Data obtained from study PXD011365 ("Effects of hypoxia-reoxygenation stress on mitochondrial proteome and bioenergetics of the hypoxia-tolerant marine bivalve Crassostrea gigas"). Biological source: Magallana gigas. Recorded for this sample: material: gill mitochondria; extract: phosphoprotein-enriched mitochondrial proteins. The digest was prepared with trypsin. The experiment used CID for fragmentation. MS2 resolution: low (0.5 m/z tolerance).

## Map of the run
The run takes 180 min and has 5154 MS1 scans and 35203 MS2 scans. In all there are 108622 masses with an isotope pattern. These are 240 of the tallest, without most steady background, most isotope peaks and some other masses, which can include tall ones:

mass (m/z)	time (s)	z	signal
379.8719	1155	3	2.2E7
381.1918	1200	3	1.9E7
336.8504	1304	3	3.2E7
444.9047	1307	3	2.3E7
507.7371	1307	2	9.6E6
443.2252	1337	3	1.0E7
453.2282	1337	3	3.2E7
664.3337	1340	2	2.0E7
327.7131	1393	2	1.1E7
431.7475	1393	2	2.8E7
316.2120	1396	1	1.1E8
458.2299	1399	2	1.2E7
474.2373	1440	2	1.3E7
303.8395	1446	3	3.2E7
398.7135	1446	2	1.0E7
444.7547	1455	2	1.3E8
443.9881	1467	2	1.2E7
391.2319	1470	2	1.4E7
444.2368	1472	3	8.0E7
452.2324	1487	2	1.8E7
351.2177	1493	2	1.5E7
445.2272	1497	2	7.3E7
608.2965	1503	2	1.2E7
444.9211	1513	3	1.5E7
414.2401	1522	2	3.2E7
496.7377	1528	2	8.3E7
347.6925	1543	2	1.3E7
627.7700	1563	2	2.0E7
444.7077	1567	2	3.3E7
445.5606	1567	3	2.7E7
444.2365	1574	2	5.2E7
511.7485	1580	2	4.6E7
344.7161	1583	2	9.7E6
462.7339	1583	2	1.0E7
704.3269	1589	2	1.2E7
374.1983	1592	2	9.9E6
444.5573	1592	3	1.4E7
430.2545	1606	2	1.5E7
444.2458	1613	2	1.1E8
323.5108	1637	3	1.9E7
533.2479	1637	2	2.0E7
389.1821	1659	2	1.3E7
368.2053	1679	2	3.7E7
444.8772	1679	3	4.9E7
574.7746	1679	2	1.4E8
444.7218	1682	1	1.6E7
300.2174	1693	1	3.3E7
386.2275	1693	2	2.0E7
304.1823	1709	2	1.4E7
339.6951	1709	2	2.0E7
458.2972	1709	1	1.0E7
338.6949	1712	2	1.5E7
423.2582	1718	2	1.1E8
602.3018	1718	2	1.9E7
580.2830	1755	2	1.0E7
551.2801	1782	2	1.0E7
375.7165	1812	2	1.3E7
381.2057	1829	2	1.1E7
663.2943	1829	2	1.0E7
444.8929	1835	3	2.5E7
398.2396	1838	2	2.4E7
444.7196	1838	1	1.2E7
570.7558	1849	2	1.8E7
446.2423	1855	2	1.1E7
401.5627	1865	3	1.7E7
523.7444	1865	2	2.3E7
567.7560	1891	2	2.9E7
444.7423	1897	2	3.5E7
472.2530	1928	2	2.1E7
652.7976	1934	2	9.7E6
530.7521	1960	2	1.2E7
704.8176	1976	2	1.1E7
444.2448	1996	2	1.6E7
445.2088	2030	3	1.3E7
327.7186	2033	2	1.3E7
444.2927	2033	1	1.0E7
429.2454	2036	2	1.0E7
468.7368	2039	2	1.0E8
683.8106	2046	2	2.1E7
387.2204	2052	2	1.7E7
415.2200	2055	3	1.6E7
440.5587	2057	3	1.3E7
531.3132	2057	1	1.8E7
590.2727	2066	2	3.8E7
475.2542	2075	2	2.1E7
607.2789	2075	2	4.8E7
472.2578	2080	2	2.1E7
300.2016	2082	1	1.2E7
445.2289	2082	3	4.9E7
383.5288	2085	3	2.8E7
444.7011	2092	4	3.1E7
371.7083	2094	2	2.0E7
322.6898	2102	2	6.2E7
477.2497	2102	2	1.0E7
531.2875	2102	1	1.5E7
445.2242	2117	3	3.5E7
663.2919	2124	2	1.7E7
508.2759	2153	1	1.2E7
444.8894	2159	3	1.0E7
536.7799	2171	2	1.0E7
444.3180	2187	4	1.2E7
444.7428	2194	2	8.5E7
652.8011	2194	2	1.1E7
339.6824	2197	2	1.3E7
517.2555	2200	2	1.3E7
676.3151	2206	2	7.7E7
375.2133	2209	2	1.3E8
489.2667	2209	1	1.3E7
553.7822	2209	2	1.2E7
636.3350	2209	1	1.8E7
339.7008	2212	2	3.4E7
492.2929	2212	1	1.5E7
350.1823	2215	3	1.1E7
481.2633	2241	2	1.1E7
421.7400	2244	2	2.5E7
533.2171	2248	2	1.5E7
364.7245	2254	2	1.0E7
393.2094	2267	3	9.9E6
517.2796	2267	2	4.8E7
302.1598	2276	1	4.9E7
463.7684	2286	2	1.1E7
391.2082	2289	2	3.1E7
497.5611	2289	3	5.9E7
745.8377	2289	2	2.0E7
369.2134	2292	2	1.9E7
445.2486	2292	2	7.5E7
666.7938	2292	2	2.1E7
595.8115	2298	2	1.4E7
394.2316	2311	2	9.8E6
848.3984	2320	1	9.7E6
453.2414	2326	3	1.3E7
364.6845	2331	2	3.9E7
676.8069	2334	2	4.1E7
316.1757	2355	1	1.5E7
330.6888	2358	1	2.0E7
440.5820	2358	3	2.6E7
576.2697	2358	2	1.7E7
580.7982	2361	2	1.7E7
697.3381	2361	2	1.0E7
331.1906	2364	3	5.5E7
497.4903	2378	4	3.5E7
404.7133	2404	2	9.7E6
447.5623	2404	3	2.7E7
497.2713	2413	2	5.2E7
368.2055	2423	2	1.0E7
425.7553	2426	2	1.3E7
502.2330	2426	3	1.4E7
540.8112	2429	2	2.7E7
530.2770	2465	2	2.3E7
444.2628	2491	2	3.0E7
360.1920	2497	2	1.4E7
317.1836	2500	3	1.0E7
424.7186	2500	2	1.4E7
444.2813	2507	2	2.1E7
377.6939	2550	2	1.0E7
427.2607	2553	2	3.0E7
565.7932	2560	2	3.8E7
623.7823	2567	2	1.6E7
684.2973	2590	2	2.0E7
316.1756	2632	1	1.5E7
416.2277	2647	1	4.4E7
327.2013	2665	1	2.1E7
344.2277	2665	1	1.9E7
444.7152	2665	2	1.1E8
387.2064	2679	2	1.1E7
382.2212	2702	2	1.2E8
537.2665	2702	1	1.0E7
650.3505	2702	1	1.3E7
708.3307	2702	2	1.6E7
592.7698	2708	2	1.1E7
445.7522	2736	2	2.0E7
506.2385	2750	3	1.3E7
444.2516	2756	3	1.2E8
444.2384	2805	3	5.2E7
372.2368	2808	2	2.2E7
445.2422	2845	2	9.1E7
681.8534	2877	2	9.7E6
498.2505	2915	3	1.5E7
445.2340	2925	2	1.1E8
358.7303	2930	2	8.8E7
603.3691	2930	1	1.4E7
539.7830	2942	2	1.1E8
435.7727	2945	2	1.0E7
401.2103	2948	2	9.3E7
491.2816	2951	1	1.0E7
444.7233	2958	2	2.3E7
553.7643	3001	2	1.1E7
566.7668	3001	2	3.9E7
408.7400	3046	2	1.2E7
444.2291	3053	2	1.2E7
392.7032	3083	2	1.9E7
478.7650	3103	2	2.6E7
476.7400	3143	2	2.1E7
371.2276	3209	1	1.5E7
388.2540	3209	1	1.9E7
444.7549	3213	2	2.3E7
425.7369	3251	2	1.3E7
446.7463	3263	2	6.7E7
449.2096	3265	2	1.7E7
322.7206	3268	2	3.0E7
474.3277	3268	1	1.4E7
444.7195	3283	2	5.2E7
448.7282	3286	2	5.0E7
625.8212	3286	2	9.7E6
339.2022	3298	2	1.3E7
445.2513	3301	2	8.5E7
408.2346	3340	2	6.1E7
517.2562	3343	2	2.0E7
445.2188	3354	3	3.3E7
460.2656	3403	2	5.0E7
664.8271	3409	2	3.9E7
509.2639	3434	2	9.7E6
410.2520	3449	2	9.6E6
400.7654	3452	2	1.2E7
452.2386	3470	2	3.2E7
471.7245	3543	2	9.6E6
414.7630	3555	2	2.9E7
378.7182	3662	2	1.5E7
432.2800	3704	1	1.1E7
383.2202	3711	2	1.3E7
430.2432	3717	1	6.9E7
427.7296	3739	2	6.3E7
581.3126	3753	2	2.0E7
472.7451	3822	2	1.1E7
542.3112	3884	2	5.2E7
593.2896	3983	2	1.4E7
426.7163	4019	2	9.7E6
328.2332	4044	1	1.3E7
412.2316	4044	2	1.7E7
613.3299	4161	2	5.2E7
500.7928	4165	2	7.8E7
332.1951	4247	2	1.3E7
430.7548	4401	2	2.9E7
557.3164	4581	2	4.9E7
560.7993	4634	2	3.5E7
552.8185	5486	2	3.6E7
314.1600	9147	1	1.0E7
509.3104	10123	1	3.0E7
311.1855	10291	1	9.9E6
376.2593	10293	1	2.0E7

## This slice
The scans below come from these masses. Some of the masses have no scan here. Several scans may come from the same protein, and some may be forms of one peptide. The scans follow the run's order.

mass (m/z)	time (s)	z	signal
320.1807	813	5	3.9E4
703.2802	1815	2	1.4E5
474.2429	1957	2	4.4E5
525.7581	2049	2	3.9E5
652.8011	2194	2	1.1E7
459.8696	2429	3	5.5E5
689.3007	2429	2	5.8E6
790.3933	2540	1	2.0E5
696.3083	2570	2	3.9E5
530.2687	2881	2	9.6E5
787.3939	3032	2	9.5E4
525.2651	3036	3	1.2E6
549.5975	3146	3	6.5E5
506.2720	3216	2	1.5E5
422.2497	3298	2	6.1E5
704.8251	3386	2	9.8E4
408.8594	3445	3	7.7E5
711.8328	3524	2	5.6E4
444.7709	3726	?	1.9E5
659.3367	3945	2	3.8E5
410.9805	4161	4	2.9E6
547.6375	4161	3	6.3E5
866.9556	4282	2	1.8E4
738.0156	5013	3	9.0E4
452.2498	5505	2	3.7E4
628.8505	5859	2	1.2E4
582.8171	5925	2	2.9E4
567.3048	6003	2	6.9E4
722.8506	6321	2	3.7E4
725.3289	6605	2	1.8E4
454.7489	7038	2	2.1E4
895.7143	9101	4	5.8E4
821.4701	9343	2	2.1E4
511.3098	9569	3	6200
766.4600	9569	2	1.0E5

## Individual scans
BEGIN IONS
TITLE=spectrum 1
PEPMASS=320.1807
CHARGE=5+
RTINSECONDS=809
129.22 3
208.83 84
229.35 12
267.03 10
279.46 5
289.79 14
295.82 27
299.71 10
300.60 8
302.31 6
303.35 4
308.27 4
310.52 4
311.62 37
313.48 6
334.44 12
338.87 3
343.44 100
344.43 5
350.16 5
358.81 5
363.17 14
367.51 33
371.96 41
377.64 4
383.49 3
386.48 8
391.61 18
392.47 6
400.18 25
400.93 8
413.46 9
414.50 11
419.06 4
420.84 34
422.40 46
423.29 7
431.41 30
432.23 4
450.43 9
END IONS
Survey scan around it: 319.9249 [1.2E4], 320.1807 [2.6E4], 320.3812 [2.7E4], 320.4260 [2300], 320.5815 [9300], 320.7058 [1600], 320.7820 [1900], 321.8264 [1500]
Ranked matches:
1. IDNNKLTISGKHEK	80%
From: SHSP domain-containing protein (A0A8W8IZC7, Magallana gigas), if the peptide is right
Assignments:
413.46 y3
400.18 y7++
450.43 y8++
229.35 b2
343.44 b3

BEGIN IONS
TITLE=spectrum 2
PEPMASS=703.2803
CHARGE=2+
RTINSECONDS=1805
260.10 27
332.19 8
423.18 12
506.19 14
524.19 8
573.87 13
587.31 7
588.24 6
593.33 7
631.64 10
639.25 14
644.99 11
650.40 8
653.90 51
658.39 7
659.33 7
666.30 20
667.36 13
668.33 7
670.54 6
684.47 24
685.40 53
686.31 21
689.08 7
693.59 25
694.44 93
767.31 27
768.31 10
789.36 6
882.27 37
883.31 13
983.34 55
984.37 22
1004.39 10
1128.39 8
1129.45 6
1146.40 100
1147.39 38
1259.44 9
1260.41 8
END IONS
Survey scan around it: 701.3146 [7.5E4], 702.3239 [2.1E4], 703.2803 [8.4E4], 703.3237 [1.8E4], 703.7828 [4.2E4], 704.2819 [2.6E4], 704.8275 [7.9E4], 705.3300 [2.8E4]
Ranked matches:
1. VC(+57.02)YTDTC(+57.02)C(+71.04)GQK	90%
From: Zinc transporter 1 (CGI_10019513, K1RTH2, Magallana gigas)
Assignments:
332.19 y3
666.30 y5
767.31 y6
882.27 y7
983.34 y8
1146.40 y9
573.87 y9++
653.90 y10++
260.10 b2
423.18 b3
524.19 b4
639.25 b5
1259.44 b10
1128.39 y9-H2O
506.19 y4 or b4-H2O
694.44 p-H2O++
768.31 y6 M+1
883.31 y7 M+1
984.37 y8 M+1
1147.39 y9 M+1
1260.41 b10 M+1

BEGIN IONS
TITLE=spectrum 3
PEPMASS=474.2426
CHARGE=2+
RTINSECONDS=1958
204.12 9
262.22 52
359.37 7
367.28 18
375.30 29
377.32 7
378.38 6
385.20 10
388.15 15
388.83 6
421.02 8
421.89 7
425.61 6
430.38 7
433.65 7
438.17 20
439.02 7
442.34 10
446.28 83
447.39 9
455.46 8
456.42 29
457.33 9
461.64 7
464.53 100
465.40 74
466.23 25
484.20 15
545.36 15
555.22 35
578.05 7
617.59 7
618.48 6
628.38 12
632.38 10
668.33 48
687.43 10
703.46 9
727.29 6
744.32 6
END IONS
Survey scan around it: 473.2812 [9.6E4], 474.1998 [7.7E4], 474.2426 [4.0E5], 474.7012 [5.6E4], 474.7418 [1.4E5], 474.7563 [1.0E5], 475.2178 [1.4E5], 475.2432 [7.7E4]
Ranked matches:
1. EDASVAISR	99%
From: UDP-glucose:glycoprotein glucosyltransferase 1 (CGI_10019410, K1RTD6, Magallana gigas)
Assignments:
262.22 y2
375.30 y3
446.28 y4
545.36 y5
632.38 y6
703.46 y7
385.20 b4-H2O
484.20 b5-H2O
555.22 b6-H2O
668.33 b7-H2O
447.39 y4 M+1

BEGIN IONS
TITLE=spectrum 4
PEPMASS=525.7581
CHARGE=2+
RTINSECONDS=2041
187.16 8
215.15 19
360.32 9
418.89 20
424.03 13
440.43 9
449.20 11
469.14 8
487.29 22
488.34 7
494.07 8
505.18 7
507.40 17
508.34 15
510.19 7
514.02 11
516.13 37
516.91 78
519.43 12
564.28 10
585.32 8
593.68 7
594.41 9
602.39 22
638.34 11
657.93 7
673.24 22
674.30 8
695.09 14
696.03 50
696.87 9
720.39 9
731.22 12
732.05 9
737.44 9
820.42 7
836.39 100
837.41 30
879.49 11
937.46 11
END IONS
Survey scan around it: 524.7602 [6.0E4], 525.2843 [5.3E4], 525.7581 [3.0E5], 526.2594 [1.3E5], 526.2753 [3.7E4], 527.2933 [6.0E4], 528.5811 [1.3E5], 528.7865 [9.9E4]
Ranked matches:
1. ITYADPENK	99%
From: Uncharacterized protein (A0A8W8L445, Magallana gigas)
Assignments:
487.29 y4
602.39 y5
673.24 y6
836.39 y7
418.89 y7++
937.46 y8
215.15 b2
449.20 b4
564.28 b5
585.32 y5-NH3
360.32 b3-H2O
187.16 a2
516.91 p-H2O++
488.34 y4 M+1
674.30 y6 M+1
837.41 y7 M+1

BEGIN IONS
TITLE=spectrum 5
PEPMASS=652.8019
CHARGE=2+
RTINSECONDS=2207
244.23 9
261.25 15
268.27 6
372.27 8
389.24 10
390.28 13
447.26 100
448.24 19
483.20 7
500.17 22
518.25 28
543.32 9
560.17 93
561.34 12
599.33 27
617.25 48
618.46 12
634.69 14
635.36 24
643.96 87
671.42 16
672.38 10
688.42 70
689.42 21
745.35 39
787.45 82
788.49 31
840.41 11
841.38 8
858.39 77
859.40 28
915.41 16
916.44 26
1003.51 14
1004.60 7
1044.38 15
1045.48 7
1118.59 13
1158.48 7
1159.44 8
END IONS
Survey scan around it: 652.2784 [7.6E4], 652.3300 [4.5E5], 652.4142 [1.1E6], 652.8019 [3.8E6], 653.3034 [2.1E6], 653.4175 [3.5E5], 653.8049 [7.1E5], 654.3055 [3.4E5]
Ranked matches:
1. GEDSEVQIGENK	99%
From: SHSP domain-containing protein (A0A8W8IZC7, Magallana gigas)
Assignments:
261.25 y2
390.28 y3
447.26 y4
688.42 y6
787.45 y7
916.44 y8
1003.51 y9
1118.59 y10
389.24 b4
518.25 b5
617.25 b6
745.35 b7
858.39 b8
915.41 b9
1044.38 b10
1158.48 b11
244.23 y2-NH3
372.27 y3-H2O
543.32 y5-NH3
671.42 y6-NH3
500.17 b5-H2O
599.33 b6-H2O
840.41 b8-H2O
560.17 y5 or y10++
643.96 p-H2O++
448.24 y4 M+1
689.42 y6 M+1
788.49 y7 M+1
859.40 b8 M+1
1004.60 y9 M+1
1045.48 b10 M+1

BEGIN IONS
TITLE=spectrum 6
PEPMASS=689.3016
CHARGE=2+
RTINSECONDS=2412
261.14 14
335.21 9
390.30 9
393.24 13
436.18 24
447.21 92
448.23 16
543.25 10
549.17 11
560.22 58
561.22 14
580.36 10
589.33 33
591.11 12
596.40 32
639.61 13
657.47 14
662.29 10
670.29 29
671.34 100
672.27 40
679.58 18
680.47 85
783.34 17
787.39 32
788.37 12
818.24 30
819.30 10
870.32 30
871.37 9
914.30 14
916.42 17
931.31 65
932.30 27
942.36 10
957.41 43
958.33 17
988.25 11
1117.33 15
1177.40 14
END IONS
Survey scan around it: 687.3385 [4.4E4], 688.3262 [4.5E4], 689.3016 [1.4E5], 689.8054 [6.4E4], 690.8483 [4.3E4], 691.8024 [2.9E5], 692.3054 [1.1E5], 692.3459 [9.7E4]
Ranked matches:
1. GEDC(+57.02)EVQIGENK	99%
From: a variant or close relative of SHSP domain-containing protein (A0A8W8IZC7, Magallana gigas)
Assignments:
261.14 y2
390.30 y3
447.21 y4
560.22 y5
787.39 y7
916.42 y8
596.40 y10++
591.11 b5
818.24 b7
931.31 b8
988.25 b9
1117.33 b10
543.25 y5-NH3
670.29 y6-H2O
914.30 b8-NH3
680.47 p-H2O++
448.23 y4 M+1
561.22 y5 M+1
788.37 y7 M+1
819.30 b7 M+1
932.30 b8 M+1

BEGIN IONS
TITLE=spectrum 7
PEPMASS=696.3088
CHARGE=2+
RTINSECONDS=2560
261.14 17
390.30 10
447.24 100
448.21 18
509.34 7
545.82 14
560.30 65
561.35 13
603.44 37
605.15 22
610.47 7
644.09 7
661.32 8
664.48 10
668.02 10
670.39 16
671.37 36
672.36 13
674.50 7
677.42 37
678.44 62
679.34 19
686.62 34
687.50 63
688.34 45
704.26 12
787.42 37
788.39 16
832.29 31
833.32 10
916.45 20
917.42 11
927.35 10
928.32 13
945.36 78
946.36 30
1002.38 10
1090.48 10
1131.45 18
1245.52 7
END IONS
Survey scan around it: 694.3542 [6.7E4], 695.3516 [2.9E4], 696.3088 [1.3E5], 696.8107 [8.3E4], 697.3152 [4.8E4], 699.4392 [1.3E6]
Relative to scan 6, this peptide measures about 14.01 Da heavier. Recurring here: scan 6's y2, y3, y4, y5, y7 and y8. Moved by the same mass: scan 6's b5 to 605.15, b7 to 832.29, b8 to 945.36, b9 to 1002.38, b10 to 1131.45.
Ranked matches:
1. GEDC(+71.04)EVQIGENK	90%
From: a variant or close relative of SHSP domain-containing protein (A0A8W8IZC7, Magallana gigas)
Assignments:
261.14 y2
390.30 y3
447.24 y4
560.30 y5
688.34 y6
787.42 y7
916.45 y8
1090.48 y9
545.82 y9++
603.44 y10++
668.02 y11++
605.15 b5
704.26 b6
832.29 b7
945.36 b8
1002.38 b9
1131.45 b10
1245.52 b11
670.39 y6-H2O
927.35 b8-H2O
928.32 b8-NH3
687.50 p-H2O++
448.21 y4 M+1
561.35 y5 M+1
788.39 y7 M+1
833.32 b7 M+1
917.42 y8 M+1
946.36 b8 M+1

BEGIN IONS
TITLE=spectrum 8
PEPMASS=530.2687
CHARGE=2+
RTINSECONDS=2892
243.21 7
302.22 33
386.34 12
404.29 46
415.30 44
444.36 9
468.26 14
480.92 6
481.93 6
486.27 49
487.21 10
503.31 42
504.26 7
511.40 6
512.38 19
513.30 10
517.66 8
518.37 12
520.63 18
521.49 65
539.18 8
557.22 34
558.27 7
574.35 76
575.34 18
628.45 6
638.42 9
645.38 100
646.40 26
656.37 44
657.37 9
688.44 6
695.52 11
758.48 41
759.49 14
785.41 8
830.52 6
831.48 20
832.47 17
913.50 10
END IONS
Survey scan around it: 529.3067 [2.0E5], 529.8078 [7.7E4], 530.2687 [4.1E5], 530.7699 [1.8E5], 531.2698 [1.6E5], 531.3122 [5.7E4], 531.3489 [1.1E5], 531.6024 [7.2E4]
Ranked matches:
1. DGELAAVEQK	99%
From: Saposin B-type domain-containing protein (A0A8W8IAL2, Magallana gigas)
Assignments:
404.29 y3
503.31 y4
574.35 y5
645.38 y6
758.48 y7
444.36 y8++
302.22 b3
415.30 b4
486.27 b5
557.22 b6
656.37 b7
785.41 b8
913.50 b9
386.34 y3-H2O
468.26 b5-H2O
539.18 b6-H2O
638.42 b7-H2O
521.49 p-H2O++
487.21 b5 M+1
504.26 y4 M+1
558.27 b6 M+1
575.34 y5 M+1
646.40 y6 M+1
657.37 b7 M+1
759.49 y7 M+1

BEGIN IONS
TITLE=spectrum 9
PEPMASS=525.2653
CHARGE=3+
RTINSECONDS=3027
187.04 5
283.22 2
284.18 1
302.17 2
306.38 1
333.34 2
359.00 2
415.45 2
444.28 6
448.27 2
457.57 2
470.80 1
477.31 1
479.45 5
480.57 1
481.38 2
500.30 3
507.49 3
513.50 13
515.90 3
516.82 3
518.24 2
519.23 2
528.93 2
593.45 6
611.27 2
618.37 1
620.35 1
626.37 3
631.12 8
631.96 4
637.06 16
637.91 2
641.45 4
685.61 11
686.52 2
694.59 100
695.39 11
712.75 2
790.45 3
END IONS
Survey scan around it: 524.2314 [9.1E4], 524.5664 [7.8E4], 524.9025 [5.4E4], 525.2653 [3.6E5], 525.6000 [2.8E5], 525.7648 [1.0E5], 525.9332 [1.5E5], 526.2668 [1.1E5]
Ranked matches:
1. GEDSEVQIGENKLR	99%
From: SHSP domain-containing protein (A0A8W8IZC7, Magallana gigas)
Assignments:
479.45 y8++
593.45 y10++
637.06 y11++
694.59 y12++
187.04 b2
302.17 b3
641.45 y5-H2O
685.61 y12-H2O++
513.50 y4-NH3 or b10-H2O++

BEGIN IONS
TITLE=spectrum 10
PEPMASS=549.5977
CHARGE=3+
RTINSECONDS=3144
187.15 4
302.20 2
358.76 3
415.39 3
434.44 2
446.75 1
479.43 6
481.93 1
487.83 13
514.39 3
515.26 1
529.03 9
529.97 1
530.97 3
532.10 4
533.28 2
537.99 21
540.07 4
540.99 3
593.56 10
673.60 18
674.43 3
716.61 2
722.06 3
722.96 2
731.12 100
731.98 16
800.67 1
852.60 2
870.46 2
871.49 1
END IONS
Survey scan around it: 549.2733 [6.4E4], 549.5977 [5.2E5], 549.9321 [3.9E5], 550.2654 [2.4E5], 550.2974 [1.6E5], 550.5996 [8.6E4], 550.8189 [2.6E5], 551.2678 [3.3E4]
Ranked matches:
1. GEDC(+57.02)EVQIGENKLR	99%
From: a variant or close relative of SHSP domain-containing protein (A0A8W8IZC7, Magallana gigas)
Assignments:
358.76 y6++
415.39 y7++
479.43 y8++
529.03 y9++
593.56 y10++
673.60 y11++
731.12 y12++
487.83 y12+++
530.97 y13+++
187.15 b2
302.20 b3
722.06 y12-H2O++

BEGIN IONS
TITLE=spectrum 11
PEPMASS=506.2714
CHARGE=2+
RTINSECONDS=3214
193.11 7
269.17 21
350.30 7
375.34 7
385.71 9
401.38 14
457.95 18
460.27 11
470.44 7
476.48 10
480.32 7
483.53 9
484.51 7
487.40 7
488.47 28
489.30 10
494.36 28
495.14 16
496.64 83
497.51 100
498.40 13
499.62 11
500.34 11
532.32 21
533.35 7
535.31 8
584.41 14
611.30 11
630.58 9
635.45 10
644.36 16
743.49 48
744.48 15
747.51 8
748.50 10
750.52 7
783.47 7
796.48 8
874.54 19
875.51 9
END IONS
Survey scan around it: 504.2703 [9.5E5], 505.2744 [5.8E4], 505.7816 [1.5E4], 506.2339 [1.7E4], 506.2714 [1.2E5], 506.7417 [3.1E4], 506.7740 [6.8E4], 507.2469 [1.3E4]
Ranked matches:
1. HMVQDILR	70%
From: Thioredoxin domain-containing protein (A0A8W8HSJ8, Magallana gigas), if the peptide is right
Assignments:
401.38 y3
644.36 y5
743.49 y6
874.54 y7
269.17 b2
611.30 b5
350.30 b3-H2O
497.51 p-H2O++
744.48 y6 M+1
875.51 y7 M+1

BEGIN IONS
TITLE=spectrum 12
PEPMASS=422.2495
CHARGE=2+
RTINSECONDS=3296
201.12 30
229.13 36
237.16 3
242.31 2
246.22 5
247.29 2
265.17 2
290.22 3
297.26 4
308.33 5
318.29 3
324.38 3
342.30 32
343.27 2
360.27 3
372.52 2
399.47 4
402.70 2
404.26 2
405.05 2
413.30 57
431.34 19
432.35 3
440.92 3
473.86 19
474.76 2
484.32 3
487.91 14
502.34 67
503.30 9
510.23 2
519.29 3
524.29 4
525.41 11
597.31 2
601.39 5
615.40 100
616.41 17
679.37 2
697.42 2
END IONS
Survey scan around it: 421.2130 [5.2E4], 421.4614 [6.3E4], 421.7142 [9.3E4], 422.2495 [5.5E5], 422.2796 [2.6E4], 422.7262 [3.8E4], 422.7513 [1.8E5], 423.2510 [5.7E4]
Ranked matches:
1. DLLAANVK	99%
From: Malate dehydrogenase (CGI_10015642, K1PU26, Magallana gigas)
Assignments:
246.22 y2
360.27 y3
431.34 y4
502.34 y5
615.40 y6
308.33 y6++
229.13 b2
484.32 b5
697.42 b7
324.38 b3-H2O
679.37 b7-H2O
201.12 a2
342.30 b3 or y3-H2O
432.35 y4 M+1
503.30 y5 M+1
616.41 y6 M+1

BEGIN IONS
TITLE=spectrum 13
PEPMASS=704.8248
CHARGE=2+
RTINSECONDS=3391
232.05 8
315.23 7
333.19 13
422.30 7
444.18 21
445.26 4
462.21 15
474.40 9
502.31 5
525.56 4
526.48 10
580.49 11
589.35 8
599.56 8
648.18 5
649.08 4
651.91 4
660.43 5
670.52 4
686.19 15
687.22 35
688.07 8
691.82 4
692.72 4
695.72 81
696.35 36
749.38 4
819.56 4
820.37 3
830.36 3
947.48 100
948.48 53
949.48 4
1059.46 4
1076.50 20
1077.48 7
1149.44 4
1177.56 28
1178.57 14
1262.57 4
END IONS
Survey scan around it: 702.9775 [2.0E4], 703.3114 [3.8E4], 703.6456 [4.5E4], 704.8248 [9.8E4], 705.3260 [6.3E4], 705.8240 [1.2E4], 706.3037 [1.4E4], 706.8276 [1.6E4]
Ranked matches:
1. C(+57.02)ATEPTC(+57.02)SLELK	99%
From: Lethal(2) giant larvae protein-like protein 1 (A0A8W8IU92, Magallana gigas)
Assignments:
502.31 y4
589.35 y5
749.38 y6
947.48 y8
474.40 y8++
1076.50 y9
1177.56 y10
232.05 b2
333.19 b3
462.21 b4
660.43 b6
1149.44 b10
1262.57 b11
1059.46 y9-NH3
580.49 y10-H2O++
315.23 b3-H2O
444.18 b4-H2O
695.72 p-H2O++
445.26 b4-H2O M+1
948.48 y8 M+1
1077.48 y9 M+1
1178.57 y10 M+1

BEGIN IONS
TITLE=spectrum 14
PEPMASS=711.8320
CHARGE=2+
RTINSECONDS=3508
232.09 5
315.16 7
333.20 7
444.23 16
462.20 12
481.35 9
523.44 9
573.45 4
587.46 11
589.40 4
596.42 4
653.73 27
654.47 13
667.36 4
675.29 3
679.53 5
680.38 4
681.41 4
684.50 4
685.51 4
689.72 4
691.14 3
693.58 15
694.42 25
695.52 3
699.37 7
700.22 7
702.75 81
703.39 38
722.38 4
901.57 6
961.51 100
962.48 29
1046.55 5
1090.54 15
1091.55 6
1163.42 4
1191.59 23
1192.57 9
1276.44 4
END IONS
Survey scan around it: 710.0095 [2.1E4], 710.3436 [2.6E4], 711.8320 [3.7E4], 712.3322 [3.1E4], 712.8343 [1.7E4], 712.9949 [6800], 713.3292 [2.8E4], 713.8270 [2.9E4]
Compared with scan 13, this peptide measures about 14.01 Da heavier. Shared peaks include scan 13's b2, b3, b4 and y5. Shifted by that mass, divided by the ion's charge: that scan's b10 to 1163.42, b11 to 1276.44, y8 to 961.51, y8++ to 481.35, y9 to 1090.54.
Ranked matches:
1. C(+57.02)ATEPTC(+71.04)SLELK	65%
From: Lethal(2) giant larvae protein-like protein 1 (A0A8W8IU92, Magallana gigas), if the peptide is right
Assignments:
589.40 y5
961.51 y8
481.35 y8++
1090.54 y9
1191.59 y10
596.42 y10++
232.09 b2
333.20 b3
462.20 b4
1163.42 b10
1276.44 b11
587.46 y10-H2O++
315.16 b3-H2O
444.23 b4-H2O
702.75 p-H2O++
962.48 y8 M+1
1091.55 y9 M+1
1192.57 y10 M+1

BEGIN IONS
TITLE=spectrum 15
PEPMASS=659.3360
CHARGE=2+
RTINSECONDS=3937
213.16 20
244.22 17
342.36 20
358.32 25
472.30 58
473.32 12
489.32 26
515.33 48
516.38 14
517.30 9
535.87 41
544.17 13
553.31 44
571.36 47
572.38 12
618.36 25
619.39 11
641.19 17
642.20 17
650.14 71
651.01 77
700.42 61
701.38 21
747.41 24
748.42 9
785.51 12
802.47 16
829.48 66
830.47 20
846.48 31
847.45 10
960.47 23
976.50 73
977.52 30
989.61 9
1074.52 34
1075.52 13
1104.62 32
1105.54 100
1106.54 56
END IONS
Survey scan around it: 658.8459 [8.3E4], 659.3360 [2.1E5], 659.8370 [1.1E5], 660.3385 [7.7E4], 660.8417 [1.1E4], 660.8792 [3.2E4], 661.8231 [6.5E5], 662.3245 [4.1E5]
Ranked matches:
1. LVEFEEVNNPK	99%
From: Zinc transporter 1 (CGI_10019513, K1RTH2, Magallana gigas)
Assignments:
244.22 y2
358.32 y3
472.30 y4
571.36 y5
700.42 y6
829.48 y7
976.50 y8
1105.54 y9
553.31 y9++
213.16 b2
342.36 b3
489.32 b4
618.36 b5
747.41 b6
846.48 b7
960.47 b8
1074.52 b9
650.14 p-H2O++
473.32 y4 M+1
572.38 y5 M+1
619.39 b5 M+1
701.38 y6 M+1
748.42 b6 M+1
830.47 y7 M+1
847.45 b7 M+1
977.52 y8 M+1
1075.52 b9 M+1
1106.54 y9 M+1

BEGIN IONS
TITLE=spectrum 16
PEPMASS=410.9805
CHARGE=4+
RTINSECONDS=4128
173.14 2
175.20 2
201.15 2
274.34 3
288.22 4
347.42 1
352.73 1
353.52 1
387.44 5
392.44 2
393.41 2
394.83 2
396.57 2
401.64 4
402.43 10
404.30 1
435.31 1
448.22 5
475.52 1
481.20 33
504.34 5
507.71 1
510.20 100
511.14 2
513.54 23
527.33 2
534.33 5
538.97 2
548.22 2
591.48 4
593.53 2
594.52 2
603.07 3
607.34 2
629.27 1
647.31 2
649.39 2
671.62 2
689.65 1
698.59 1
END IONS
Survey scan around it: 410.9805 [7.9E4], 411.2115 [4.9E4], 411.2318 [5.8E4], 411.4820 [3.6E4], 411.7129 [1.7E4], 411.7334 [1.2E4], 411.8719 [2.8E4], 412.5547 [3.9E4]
Ranked matches:
1. LSVHQFKPEDITVK	99%
From: SHSP domain-containing protein (A0A8W8IZC7, Magallana gigas)
Assignments:
288.22 y5++
603.07 y10++
402.43 y10+++
481.20 y12+++
510.20 y13+++
591.48 b10++
548.22 b5-NH3

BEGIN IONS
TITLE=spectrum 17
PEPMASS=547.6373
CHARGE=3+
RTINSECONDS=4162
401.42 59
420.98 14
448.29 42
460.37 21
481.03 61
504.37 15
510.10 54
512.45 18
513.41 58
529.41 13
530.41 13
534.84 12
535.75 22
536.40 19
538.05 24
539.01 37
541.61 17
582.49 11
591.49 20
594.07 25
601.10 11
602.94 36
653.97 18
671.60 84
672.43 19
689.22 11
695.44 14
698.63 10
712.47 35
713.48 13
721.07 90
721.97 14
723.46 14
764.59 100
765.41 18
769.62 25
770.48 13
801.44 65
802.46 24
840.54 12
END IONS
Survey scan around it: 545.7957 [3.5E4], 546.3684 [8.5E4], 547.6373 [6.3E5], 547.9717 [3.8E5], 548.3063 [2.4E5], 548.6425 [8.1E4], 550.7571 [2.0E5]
Same neutral mass as scan 16, at another charge. The peaks in common include that scan's b10++, y10++, y12+++ and y13+++.
Ranked matches:
1. LSVHQFKPEDITVK	99%
From: SHSP domain-containing protein (A0A8W8IZC7, Magallana gigas)
Assignments:
460.37 y4
801.44 y7
401.42 y7++
539.01 y9++
602.94 y10++
671.60 y11++
448.29 y11+++
721.07 y12++
481.03 y12+++
764.59 y13++
510.10 y13+++
712.47 b6
840.54 b7
420.98 b7++
591.49 b10++
698.63 b12++
695.44 b6-NH3
713.48 b6 M+1
802.46 y7 M+1

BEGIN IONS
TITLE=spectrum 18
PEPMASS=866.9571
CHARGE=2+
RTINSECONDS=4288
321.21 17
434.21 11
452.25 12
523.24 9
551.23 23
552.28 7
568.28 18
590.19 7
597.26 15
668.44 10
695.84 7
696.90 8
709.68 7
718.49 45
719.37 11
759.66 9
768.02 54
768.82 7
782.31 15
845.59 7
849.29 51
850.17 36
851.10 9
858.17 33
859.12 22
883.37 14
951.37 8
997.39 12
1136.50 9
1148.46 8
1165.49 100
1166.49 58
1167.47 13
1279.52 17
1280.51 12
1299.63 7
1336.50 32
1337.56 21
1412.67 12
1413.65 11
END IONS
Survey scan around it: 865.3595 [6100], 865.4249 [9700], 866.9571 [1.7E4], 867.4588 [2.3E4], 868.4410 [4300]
Ranked matches:
1. VVVVGNPANTNAYIC(+71.04)K	75%
From: Malate dehydrogenase (CGI_10015642, K1PU26, Magallana gigas), if the peptide is right
Assignments:
321.21 y2
434.21 y3
597.26 y4
782.31 y6
883.37 y7
997.39 y8
1165.49 y10
1279.52 y11
1336.50 y12
718.49 y13++
768.02 y14++
568.28 b6
951.37 b10
1136.50 b12
1299.63 b13
1412.67 b14
1148.46 y10-NH3
551.23 b6-NH3
858.17 p-H2O++
552.28 b6-NH3 M+1
1166.49 y10 M+1
1280.51 y11 M+1
1337.56 y12 M+1
1413.65 b14 M+1

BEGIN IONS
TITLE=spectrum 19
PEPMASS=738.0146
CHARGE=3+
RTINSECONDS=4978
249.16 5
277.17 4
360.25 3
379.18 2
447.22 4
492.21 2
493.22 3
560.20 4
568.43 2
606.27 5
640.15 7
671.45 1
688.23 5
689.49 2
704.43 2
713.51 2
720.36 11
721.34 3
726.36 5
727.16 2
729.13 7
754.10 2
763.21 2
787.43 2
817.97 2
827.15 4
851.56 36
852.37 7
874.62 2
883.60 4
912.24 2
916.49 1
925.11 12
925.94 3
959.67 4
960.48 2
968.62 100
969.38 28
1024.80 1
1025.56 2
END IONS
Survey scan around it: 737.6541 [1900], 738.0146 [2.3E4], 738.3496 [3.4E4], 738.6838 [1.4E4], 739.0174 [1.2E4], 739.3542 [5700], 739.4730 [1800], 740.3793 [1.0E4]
Compared with scan 6, the neutral mass is about 834.43 Da heavier. The peaks in common include that scan's y4, y7 and y8.
Ranked matches:
1. YLSFPARGEDC(+57.02)EVQIGENK	99%
From: a variant or close relative of SHSP domain-containing protein (A0A8W8IZC7, Magallana gigas)
Assignments:
447.22 y4
688.23 y6
787.43 y7
916.49 y8
851.56 y15++
925.11 y16++
968.62 y17++
277.17 b2
713.51 b12++
827.15 b14++
883.60 b15++
493.22 b4-H2O
817.97 b14-H2O++
249.16 a2

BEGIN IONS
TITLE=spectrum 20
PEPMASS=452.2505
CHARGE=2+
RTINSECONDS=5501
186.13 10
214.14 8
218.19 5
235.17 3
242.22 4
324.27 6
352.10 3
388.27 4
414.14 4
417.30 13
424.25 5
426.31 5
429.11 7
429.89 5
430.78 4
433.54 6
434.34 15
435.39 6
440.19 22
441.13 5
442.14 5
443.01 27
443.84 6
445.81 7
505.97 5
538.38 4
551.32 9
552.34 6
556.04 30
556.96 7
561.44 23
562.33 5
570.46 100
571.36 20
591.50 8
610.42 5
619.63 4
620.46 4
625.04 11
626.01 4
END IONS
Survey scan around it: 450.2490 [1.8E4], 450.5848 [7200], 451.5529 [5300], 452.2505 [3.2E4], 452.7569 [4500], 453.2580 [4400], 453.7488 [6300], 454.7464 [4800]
Ranked matches: no peptide assigned

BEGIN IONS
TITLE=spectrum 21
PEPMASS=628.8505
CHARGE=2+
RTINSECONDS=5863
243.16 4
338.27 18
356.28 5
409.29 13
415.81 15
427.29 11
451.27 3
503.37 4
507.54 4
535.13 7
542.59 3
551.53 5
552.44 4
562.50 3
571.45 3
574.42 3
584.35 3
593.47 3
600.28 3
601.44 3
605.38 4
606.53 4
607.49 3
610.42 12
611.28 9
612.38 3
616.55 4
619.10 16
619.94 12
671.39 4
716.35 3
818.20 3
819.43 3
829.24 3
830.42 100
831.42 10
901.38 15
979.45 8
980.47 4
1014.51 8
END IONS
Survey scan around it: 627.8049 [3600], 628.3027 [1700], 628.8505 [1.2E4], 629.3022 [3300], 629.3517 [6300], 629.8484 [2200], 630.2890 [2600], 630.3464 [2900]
Ranked matches:
1. ELLAPVVDC(+57.02)IK	80%
From: BTB domain-containing protein (A0A8W8JZV6, Magallana gigas), if the peptide is right
Assignments:
535.13 y4
830.42 y7
415.81 y7++
901.38 y8
451.27 y8++
1014.51 y9
356.28 b3
427.29 b4
716.35 y6-NH3
338.27 b3-H2O
409.29 b4-H2O
605.38 b6-H2O
979.45 b9-H2O
831.42 y7 M+1
980.47 b9-H2O M+1

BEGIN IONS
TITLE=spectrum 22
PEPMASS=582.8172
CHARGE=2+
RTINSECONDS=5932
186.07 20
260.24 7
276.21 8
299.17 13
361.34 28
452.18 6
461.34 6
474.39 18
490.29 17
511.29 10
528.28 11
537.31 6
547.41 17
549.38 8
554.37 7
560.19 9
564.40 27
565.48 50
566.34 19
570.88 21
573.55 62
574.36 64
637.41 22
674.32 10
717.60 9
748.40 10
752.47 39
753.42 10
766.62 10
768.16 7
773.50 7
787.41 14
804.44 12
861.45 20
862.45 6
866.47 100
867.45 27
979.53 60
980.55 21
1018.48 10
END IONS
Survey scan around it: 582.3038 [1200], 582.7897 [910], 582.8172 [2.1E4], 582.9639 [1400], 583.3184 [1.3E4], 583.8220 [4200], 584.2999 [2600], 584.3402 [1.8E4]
Ranked matches:
1. ANINDYLTLK	99%
From: alpha-L-fucosidase (CGI_10025772, K1QC26, Magallana gigas)
Assignments:
260.24 y2
361.34 y3
474.39 y4
637.41 y5
752.47 y6
866.47 y7
979.53 y8
490.29 y8++
547.41 y9++
186.07 b2
299.17 b3
528.28 b5
804.44 b7
1018.48 b9
511.29 b5-NH3
674.32 b6-NH3
787.41 b7-NH3
573.55 p-H2O++
753.42 y6 M+1
867.45 y7 M+1
980.55 y8 M+1

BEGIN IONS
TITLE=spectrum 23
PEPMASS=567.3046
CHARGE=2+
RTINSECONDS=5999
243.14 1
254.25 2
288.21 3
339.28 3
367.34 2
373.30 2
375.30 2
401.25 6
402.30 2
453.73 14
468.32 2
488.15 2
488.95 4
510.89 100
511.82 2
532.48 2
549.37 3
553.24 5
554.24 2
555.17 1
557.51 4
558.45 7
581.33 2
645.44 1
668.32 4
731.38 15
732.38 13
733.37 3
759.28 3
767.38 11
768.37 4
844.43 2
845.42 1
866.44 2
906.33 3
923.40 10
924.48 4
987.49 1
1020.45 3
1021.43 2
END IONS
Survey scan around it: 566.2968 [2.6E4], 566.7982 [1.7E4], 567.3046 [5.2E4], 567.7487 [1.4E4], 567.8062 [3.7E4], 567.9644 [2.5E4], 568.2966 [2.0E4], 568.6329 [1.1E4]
Ranked matches:
1. IPGVVDFMQK	99%
From: alpha-L-fucosidase (CGI_10025772, K1QC26, Magallana gigas)
Assignments:
553.24 y4
668.32 y5
767.38 y6
923.40 y8
1020.45 y9
510.89 y9++
367.34 b4
581.33 b6
987.49 b9
906.33 y8-NH3
339.28 a4
558.45 p-H2O++
554.24 y4 M+1
768.37 y6 M+1
924.48 y8 M+1
1021.43 y9 M+1

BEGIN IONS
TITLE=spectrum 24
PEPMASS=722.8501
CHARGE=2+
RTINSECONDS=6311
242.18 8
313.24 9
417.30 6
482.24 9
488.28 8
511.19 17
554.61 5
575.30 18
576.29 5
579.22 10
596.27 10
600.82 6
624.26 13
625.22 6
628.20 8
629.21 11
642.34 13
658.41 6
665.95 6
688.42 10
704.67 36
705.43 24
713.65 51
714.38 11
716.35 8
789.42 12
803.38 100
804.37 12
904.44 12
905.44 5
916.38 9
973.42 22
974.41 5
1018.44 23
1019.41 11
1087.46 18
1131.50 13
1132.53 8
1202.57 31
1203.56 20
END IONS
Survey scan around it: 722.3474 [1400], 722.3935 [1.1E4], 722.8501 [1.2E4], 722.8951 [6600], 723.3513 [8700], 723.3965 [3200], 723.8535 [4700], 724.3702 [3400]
Ranked matches:
1. EDINGISSFTFSK	99%
From: Lethal(2) giant larvae protein-like protein 1 (A0A8W8IU92, Magallana gigas)
Assignments:
482.24 y4
629.21 y5
716.35 y6
803.38 y7
916.38 y8
973.42 y9
1087.46 y10
600.82 y11++
658.41 y12++
642.34 b6
511.19 b5-H2O
624.26 b6-H2O
713.65 p-H2O++
804.37 y7 M+1
974.41 y9 M+1

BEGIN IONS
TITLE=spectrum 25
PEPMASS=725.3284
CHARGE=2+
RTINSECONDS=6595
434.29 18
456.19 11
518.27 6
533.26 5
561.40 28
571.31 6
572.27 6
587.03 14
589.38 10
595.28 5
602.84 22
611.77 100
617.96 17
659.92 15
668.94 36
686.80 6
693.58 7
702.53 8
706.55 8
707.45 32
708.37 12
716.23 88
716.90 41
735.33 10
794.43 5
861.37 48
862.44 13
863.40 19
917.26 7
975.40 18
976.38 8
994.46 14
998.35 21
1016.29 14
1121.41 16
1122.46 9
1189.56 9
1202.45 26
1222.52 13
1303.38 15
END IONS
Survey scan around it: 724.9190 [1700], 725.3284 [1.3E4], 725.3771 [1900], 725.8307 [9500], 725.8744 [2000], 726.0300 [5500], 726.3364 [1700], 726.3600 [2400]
Ranked matches:
1. (+42.01)-ANPMMQDSVWTK	99%
From: Elongation factor 1-beta (CGI_10001659, K1Q1K8, Magallana gigas)
Assignments:
434.29 y3
533.26 y4
735.33 y6
863.40 y7
994.46 y8
1222.52 y10
611.77 y10++
668.94 y11++
456.19 b4
917.26 b8
1016.29 b9
1202.45 b10
1303.38 b11
602.84 y10-H2O++
659.92 y11-H2O++
998.35 b9-H2O
716.23 p-H2O++

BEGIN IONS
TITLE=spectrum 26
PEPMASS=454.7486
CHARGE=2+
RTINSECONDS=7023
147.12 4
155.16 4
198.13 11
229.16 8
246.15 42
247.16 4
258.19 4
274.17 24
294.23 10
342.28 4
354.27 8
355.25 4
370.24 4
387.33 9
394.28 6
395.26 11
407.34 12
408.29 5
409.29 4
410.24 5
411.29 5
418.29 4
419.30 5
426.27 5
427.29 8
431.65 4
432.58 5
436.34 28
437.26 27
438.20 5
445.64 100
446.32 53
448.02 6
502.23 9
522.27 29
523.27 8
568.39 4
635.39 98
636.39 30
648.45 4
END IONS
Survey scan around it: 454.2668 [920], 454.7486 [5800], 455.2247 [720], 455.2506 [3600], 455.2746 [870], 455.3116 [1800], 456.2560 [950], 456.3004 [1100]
Ranked matches:
1. C(+57.02)LIDIFK	98%
From: BTB domain-containing protein (A0A8W8JZV6, Magallana gigas)
Assignments:
147.12 y1
294.23 y2
407.34 y3
522.27 y4
635.39 y5
274.17 b2
387.33 b3
502.23 b4
246.15 a2
445.64 p-H2O++
408.29 y3 M+1
523.27 y4 M+1
636.39 y5 M+1

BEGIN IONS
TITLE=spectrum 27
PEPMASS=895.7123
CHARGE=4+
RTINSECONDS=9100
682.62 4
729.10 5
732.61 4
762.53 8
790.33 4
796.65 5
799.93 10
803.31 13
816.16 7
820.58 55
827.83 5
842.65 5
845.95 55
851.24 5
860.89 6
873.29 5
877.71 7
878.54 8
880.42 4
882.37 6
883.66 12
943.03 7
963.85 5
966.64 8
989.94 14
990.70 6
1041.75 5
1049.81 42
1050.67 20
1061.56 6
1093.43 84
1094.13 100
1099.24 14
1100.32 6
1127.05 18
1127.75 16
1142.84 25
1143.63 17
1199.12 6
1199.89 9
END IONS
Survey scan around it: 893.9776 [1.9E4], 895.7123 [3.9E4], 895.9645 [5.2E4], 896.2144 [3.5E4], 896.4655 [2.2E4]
Ranked matches: none found

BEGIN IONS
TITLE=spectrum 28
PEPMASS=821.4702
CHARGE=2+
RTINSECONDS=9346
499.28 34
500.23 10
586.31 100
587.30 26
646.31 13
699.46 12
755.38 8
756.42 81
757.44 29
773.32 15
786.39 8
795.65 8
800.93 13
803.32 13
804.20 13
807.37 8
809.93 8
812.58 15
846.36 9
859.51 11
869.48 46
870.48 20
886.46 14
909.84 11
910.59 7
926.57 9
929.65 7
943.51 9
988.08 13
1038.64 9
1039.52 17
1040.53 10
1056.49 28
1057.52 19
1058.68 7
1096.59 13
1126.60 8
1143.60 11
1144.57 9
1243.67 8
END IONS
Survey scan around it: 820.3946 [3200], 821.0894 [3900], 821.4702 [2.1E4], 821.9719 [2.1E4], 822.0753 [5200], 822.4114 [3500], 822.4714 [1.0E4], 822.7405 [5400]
Ranked matches:
1. IDGLFNLLGISPLNR	99%
From: Cytochrome P450 3A29 (CGI_10022185, K1QM68, Magallana gigas)
Assignments:
499.28 y4
586.31 y5
699.46 y6
756.42 y7
869.48 y8
1096.59 y10
1243.67 y11
773.32 b7
886.46 b8
943.51 b9
1056.49 b10
1143.60 b11
755.38 b7-H2O
1038.64 b10-H2O
1039.52 b10-NH3
1126.60 b11-NH3
812.58 p-H2O++
500.23 y4 M+1
587.30 y5 M+1
757.44 y7 M+1
870.48 y8 M+1
1040.53 b10-NH3 M+1
1057.52 b10 M+1
1144.57 b11 M+1

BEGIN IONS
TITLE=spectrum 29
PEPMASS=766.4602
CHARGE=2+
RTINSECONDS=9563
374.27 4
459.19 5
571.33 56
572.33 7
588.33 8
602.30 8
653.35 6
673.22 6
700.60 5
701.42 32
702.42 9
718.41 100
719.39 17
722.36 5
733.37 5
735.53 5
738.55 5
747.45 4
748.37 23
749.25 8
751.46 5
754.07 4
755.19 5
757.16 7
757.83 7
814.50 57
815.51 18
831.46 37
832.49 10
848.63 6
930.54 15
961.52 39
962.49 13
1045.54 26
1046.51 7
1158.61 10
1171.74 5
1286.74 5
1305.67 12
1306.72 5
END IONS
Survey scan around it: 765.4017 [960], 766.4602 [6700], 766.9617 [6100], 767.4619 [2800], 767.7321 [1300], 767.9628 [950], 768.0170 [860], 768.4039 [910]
Ranked matches:
1. ILFLDVLFPLDVK	99%
From: UDP-glucose:glycoprotein glucosyltransferase 1 (CGI_10019410, K1RTD6, Magallana gigas)
Assignments:
571.33 y5
718.41 y6
831.46 y7
930.54 y8
1045.54 y9
1158.61 y10
1305.67 y11
653.35 y11++
374.27 b3
602.30 b5
701.42 b6
814.50 b7
961.52 b8
1171.74 b10
1286.74 b11
459.19 a4
572.33 y5 M+1
702.42 b6 M+1
719.39 y6 M+1
815.51 b7 M+1
832.49 y7 M+1
962.49 b8 M+1
1046.51 y9 M+1
1306.72 y11 M+1

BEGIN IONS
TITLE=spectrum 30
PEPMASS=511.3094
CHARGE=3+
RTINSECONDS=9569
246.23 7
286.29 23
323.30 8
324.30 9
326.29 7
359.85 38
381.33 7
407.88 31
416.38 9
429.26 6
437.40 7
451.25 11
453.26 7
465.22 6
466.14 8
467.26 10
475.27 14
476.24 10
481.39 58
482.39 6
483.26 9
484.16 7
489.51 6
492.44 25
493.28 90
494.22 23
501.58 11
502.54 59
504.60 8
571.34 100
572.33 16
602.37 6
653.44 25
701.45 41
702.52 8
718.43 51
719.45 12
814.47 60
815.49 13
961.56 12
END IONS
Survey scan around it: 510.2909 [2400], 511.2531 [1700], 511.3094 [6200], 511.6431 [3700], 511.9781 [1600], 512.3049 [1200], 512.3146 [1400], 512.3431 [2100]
The same neutral mass as scan 29, at another charge and at about the same time. Recurring here: scan 29's b5, b6, b7, b8, y5, y6 and y11++.
Ranked matches:
1. ILFLDVLFPLDVK	99%
From: UDP-glucose:glycoprotein glucosyltransferase 1 (CGI_10019410, K1RTD6, Magallana gigas)
Assignments:
246.23 y2
571.34 y5
286.29 y5++
718.43 y6
359.85 y6++
416.38 y7++
653.44 y11++
602.37 b5
701.45 b6
814.47 b7
407.88 b7++
961.56 b8
481.39 b8++
572.33 y5 M+1
702.52 b6 M+1
719.45 y6 M+1
815.49 b7 M+1

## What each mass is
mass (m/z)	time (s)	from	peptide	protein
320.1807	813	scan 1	IDNNKLTISGKHEK (uncertain)	SHSP domain-containing protein (A0A8W8IZC7), if the peptide is right
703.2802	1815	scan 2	VC(+57.02)YTDTC(+57.02)C(+71.04)GQK	Zinc transporter 1 (K1RTH2)
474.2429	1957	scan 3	EDASVAISR	UDP-glucose:glycoprotein glucosyltransferase 1 (K1RTD6)
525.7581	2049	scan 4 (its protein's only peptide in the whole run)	ITYADPENK	Uncharacterized protein (A0A8W8L445) (rests on one peptide)
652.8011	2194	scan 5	GEDSEVQIGENK	SHSP domain-containing protein (A0A8W8IZC7)
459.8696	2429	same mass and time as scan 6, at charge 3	GEDC(+57.02)EVQIGENK	a variant or close relative of SHSP domain-containing protein (A0A8W8IZC7)
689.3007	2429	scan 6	GEDC(+57.02)EVQIGENK	a variant or close relative of SHSP domain-containing protein (A0A8W8IZC7)
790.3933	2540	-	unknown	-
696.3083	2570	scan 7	GEDC(+71.04)EVQIGENK	a variant or close relative of SHSP domain-containing protein (A0A8W8IZC7)
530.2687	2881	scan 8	DGELAAVEQK	Saposin B-type domain-containing protein (A0A8W8IAL2)
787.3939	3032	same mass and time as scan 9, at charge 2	GEDSEVQIGENKLR	SHSP domain-containing protein (A0A8W8IZC7)
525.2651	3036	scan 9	GEDSEVQIGENKLR	SHSP domain-containing protein (A0A8W8IZC7)
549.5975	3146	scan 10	GEDC(+57.02)EVQIGENKLR	a variant or close relative of SHSP domain-containing protein (A0A8W8IZC7)
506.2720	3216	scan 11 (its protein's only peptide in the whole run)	HMVQDILR (uncertain)	Thioredoxin domain-containing protein (A0A8W8HSJ8), if the peptide is right (rests on one peptide)
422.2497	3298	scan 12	DLLAANVK	Malate dehydrogenase (K1PU26)
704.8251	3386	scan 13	C(+57.02)ATEPTC(+57.02)SLELK	Lethal(2) giant larvae protein-like protein 1 (A0A8W8IU92)
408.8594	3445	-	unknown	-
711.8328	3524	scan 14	C(+57.02)ATEPTC(+71.04)SLELK (uncertain)	Lethal(2) giant larvae protein-like protein 1 (A0A8W8IU92), if the peptide is right
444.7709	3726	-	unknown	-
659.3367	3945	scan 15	LVEFEEVNNPK	Zinc transporter 1 (K1RTH2)
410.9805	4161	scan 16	LSVHQFKPEDITVK	SHSP domain-containing protein (A0A8W8IZC7)
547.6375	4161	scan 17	LSVHQFKPEDITVK	SHSP domain-containing protein (A0A8W8IZC7)
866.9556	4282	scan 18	VVVVGNPANTNAYIC(+71.04)K (uncertain)	Malate dehydrogenase (K1PU26), if the peptide is right
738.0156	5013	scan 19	YLSFPARGEDC(+57.02)EVQIGENK	a variant or close relative of SHSP domain-containing protein (A0A8W8IZC7)
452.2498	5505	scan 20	unknown	-
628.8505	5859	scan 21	ELLAPVVDC(+57.02)IK (uncertain)	BTB domain-containing protein (A0A8W8JZV6), if the peptide is right
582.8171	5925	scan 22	ANINDYLTLK	alpha-L-fucosidase (K1QC26)
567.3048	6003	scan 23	IPGVVDFMQK	alpha-L-fucosidase (K1QC26)
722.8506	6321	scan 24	EDINGISSFTFSK	Lethal(2) giant larvae protein-like protein 1 (A0A8W8IU92)
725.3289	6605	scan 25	(+42.01)-ANPMMQDSVWTK	Elongation factor 1-beta (K1Q1K8)
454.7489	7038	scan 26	C(+57.02)LIDIFK	BTB domain-containing protein (A0A8W8JZV6)
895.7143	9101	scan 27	unknown	-
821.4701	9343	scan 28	IDGLFNLLGISPLNR	Cytochrome P450 3A29 (K1QM68)
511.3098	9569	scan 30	ILFLDVLFPLDVK	UDP-glucose:glycoprotein glucosyltransferase 1 (K1RTD6)
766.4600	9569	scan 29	ILFLDVLFPLDVK	UDP-glucose:glycoprotein glucosyltransferase 1 (K1RTD6)

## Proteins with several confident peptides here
- Scans 2 and 15: 2 peptides of Zinc transporter 1 (CGI_10019513, K1RTH2, Magallana gigas). These scans cover residues 102-112 and 370-380 of its 417 residues.
- Scans 3, 29 and 30: 2 peptides of UDP-glucose:glycoprotein glucosyltransferase 1 (CGI_10019410, K1RTD6, Magallana gigas). These scans cover residues 481-489 and 1233-1245 of its 1528 residues.
- Scans 5, 6, 7, 9, 10, 16, 17 and 19: 6 peptides of SHSP domain-containing protein (A0A8W8IZC7, Magallana gigas) or of its close relatives. Scan 1 may belong here too.
- Scans 13 and 24: 2 peptides of Lethal(2) giant larvae protein-like protein 1 (A0A8W8IU92, Magallana gigas). These scans cover residues 898-910 and 932-943 of its 1120 residues. Scan 14 may belong here too.
- Scans 22 and 23: 2 peptides of alpha-L-fucosidase (CGI_10025772, K1QC26, Magallana gigas). These scans cover residues 75-84 and 300-309 of its 461 residues.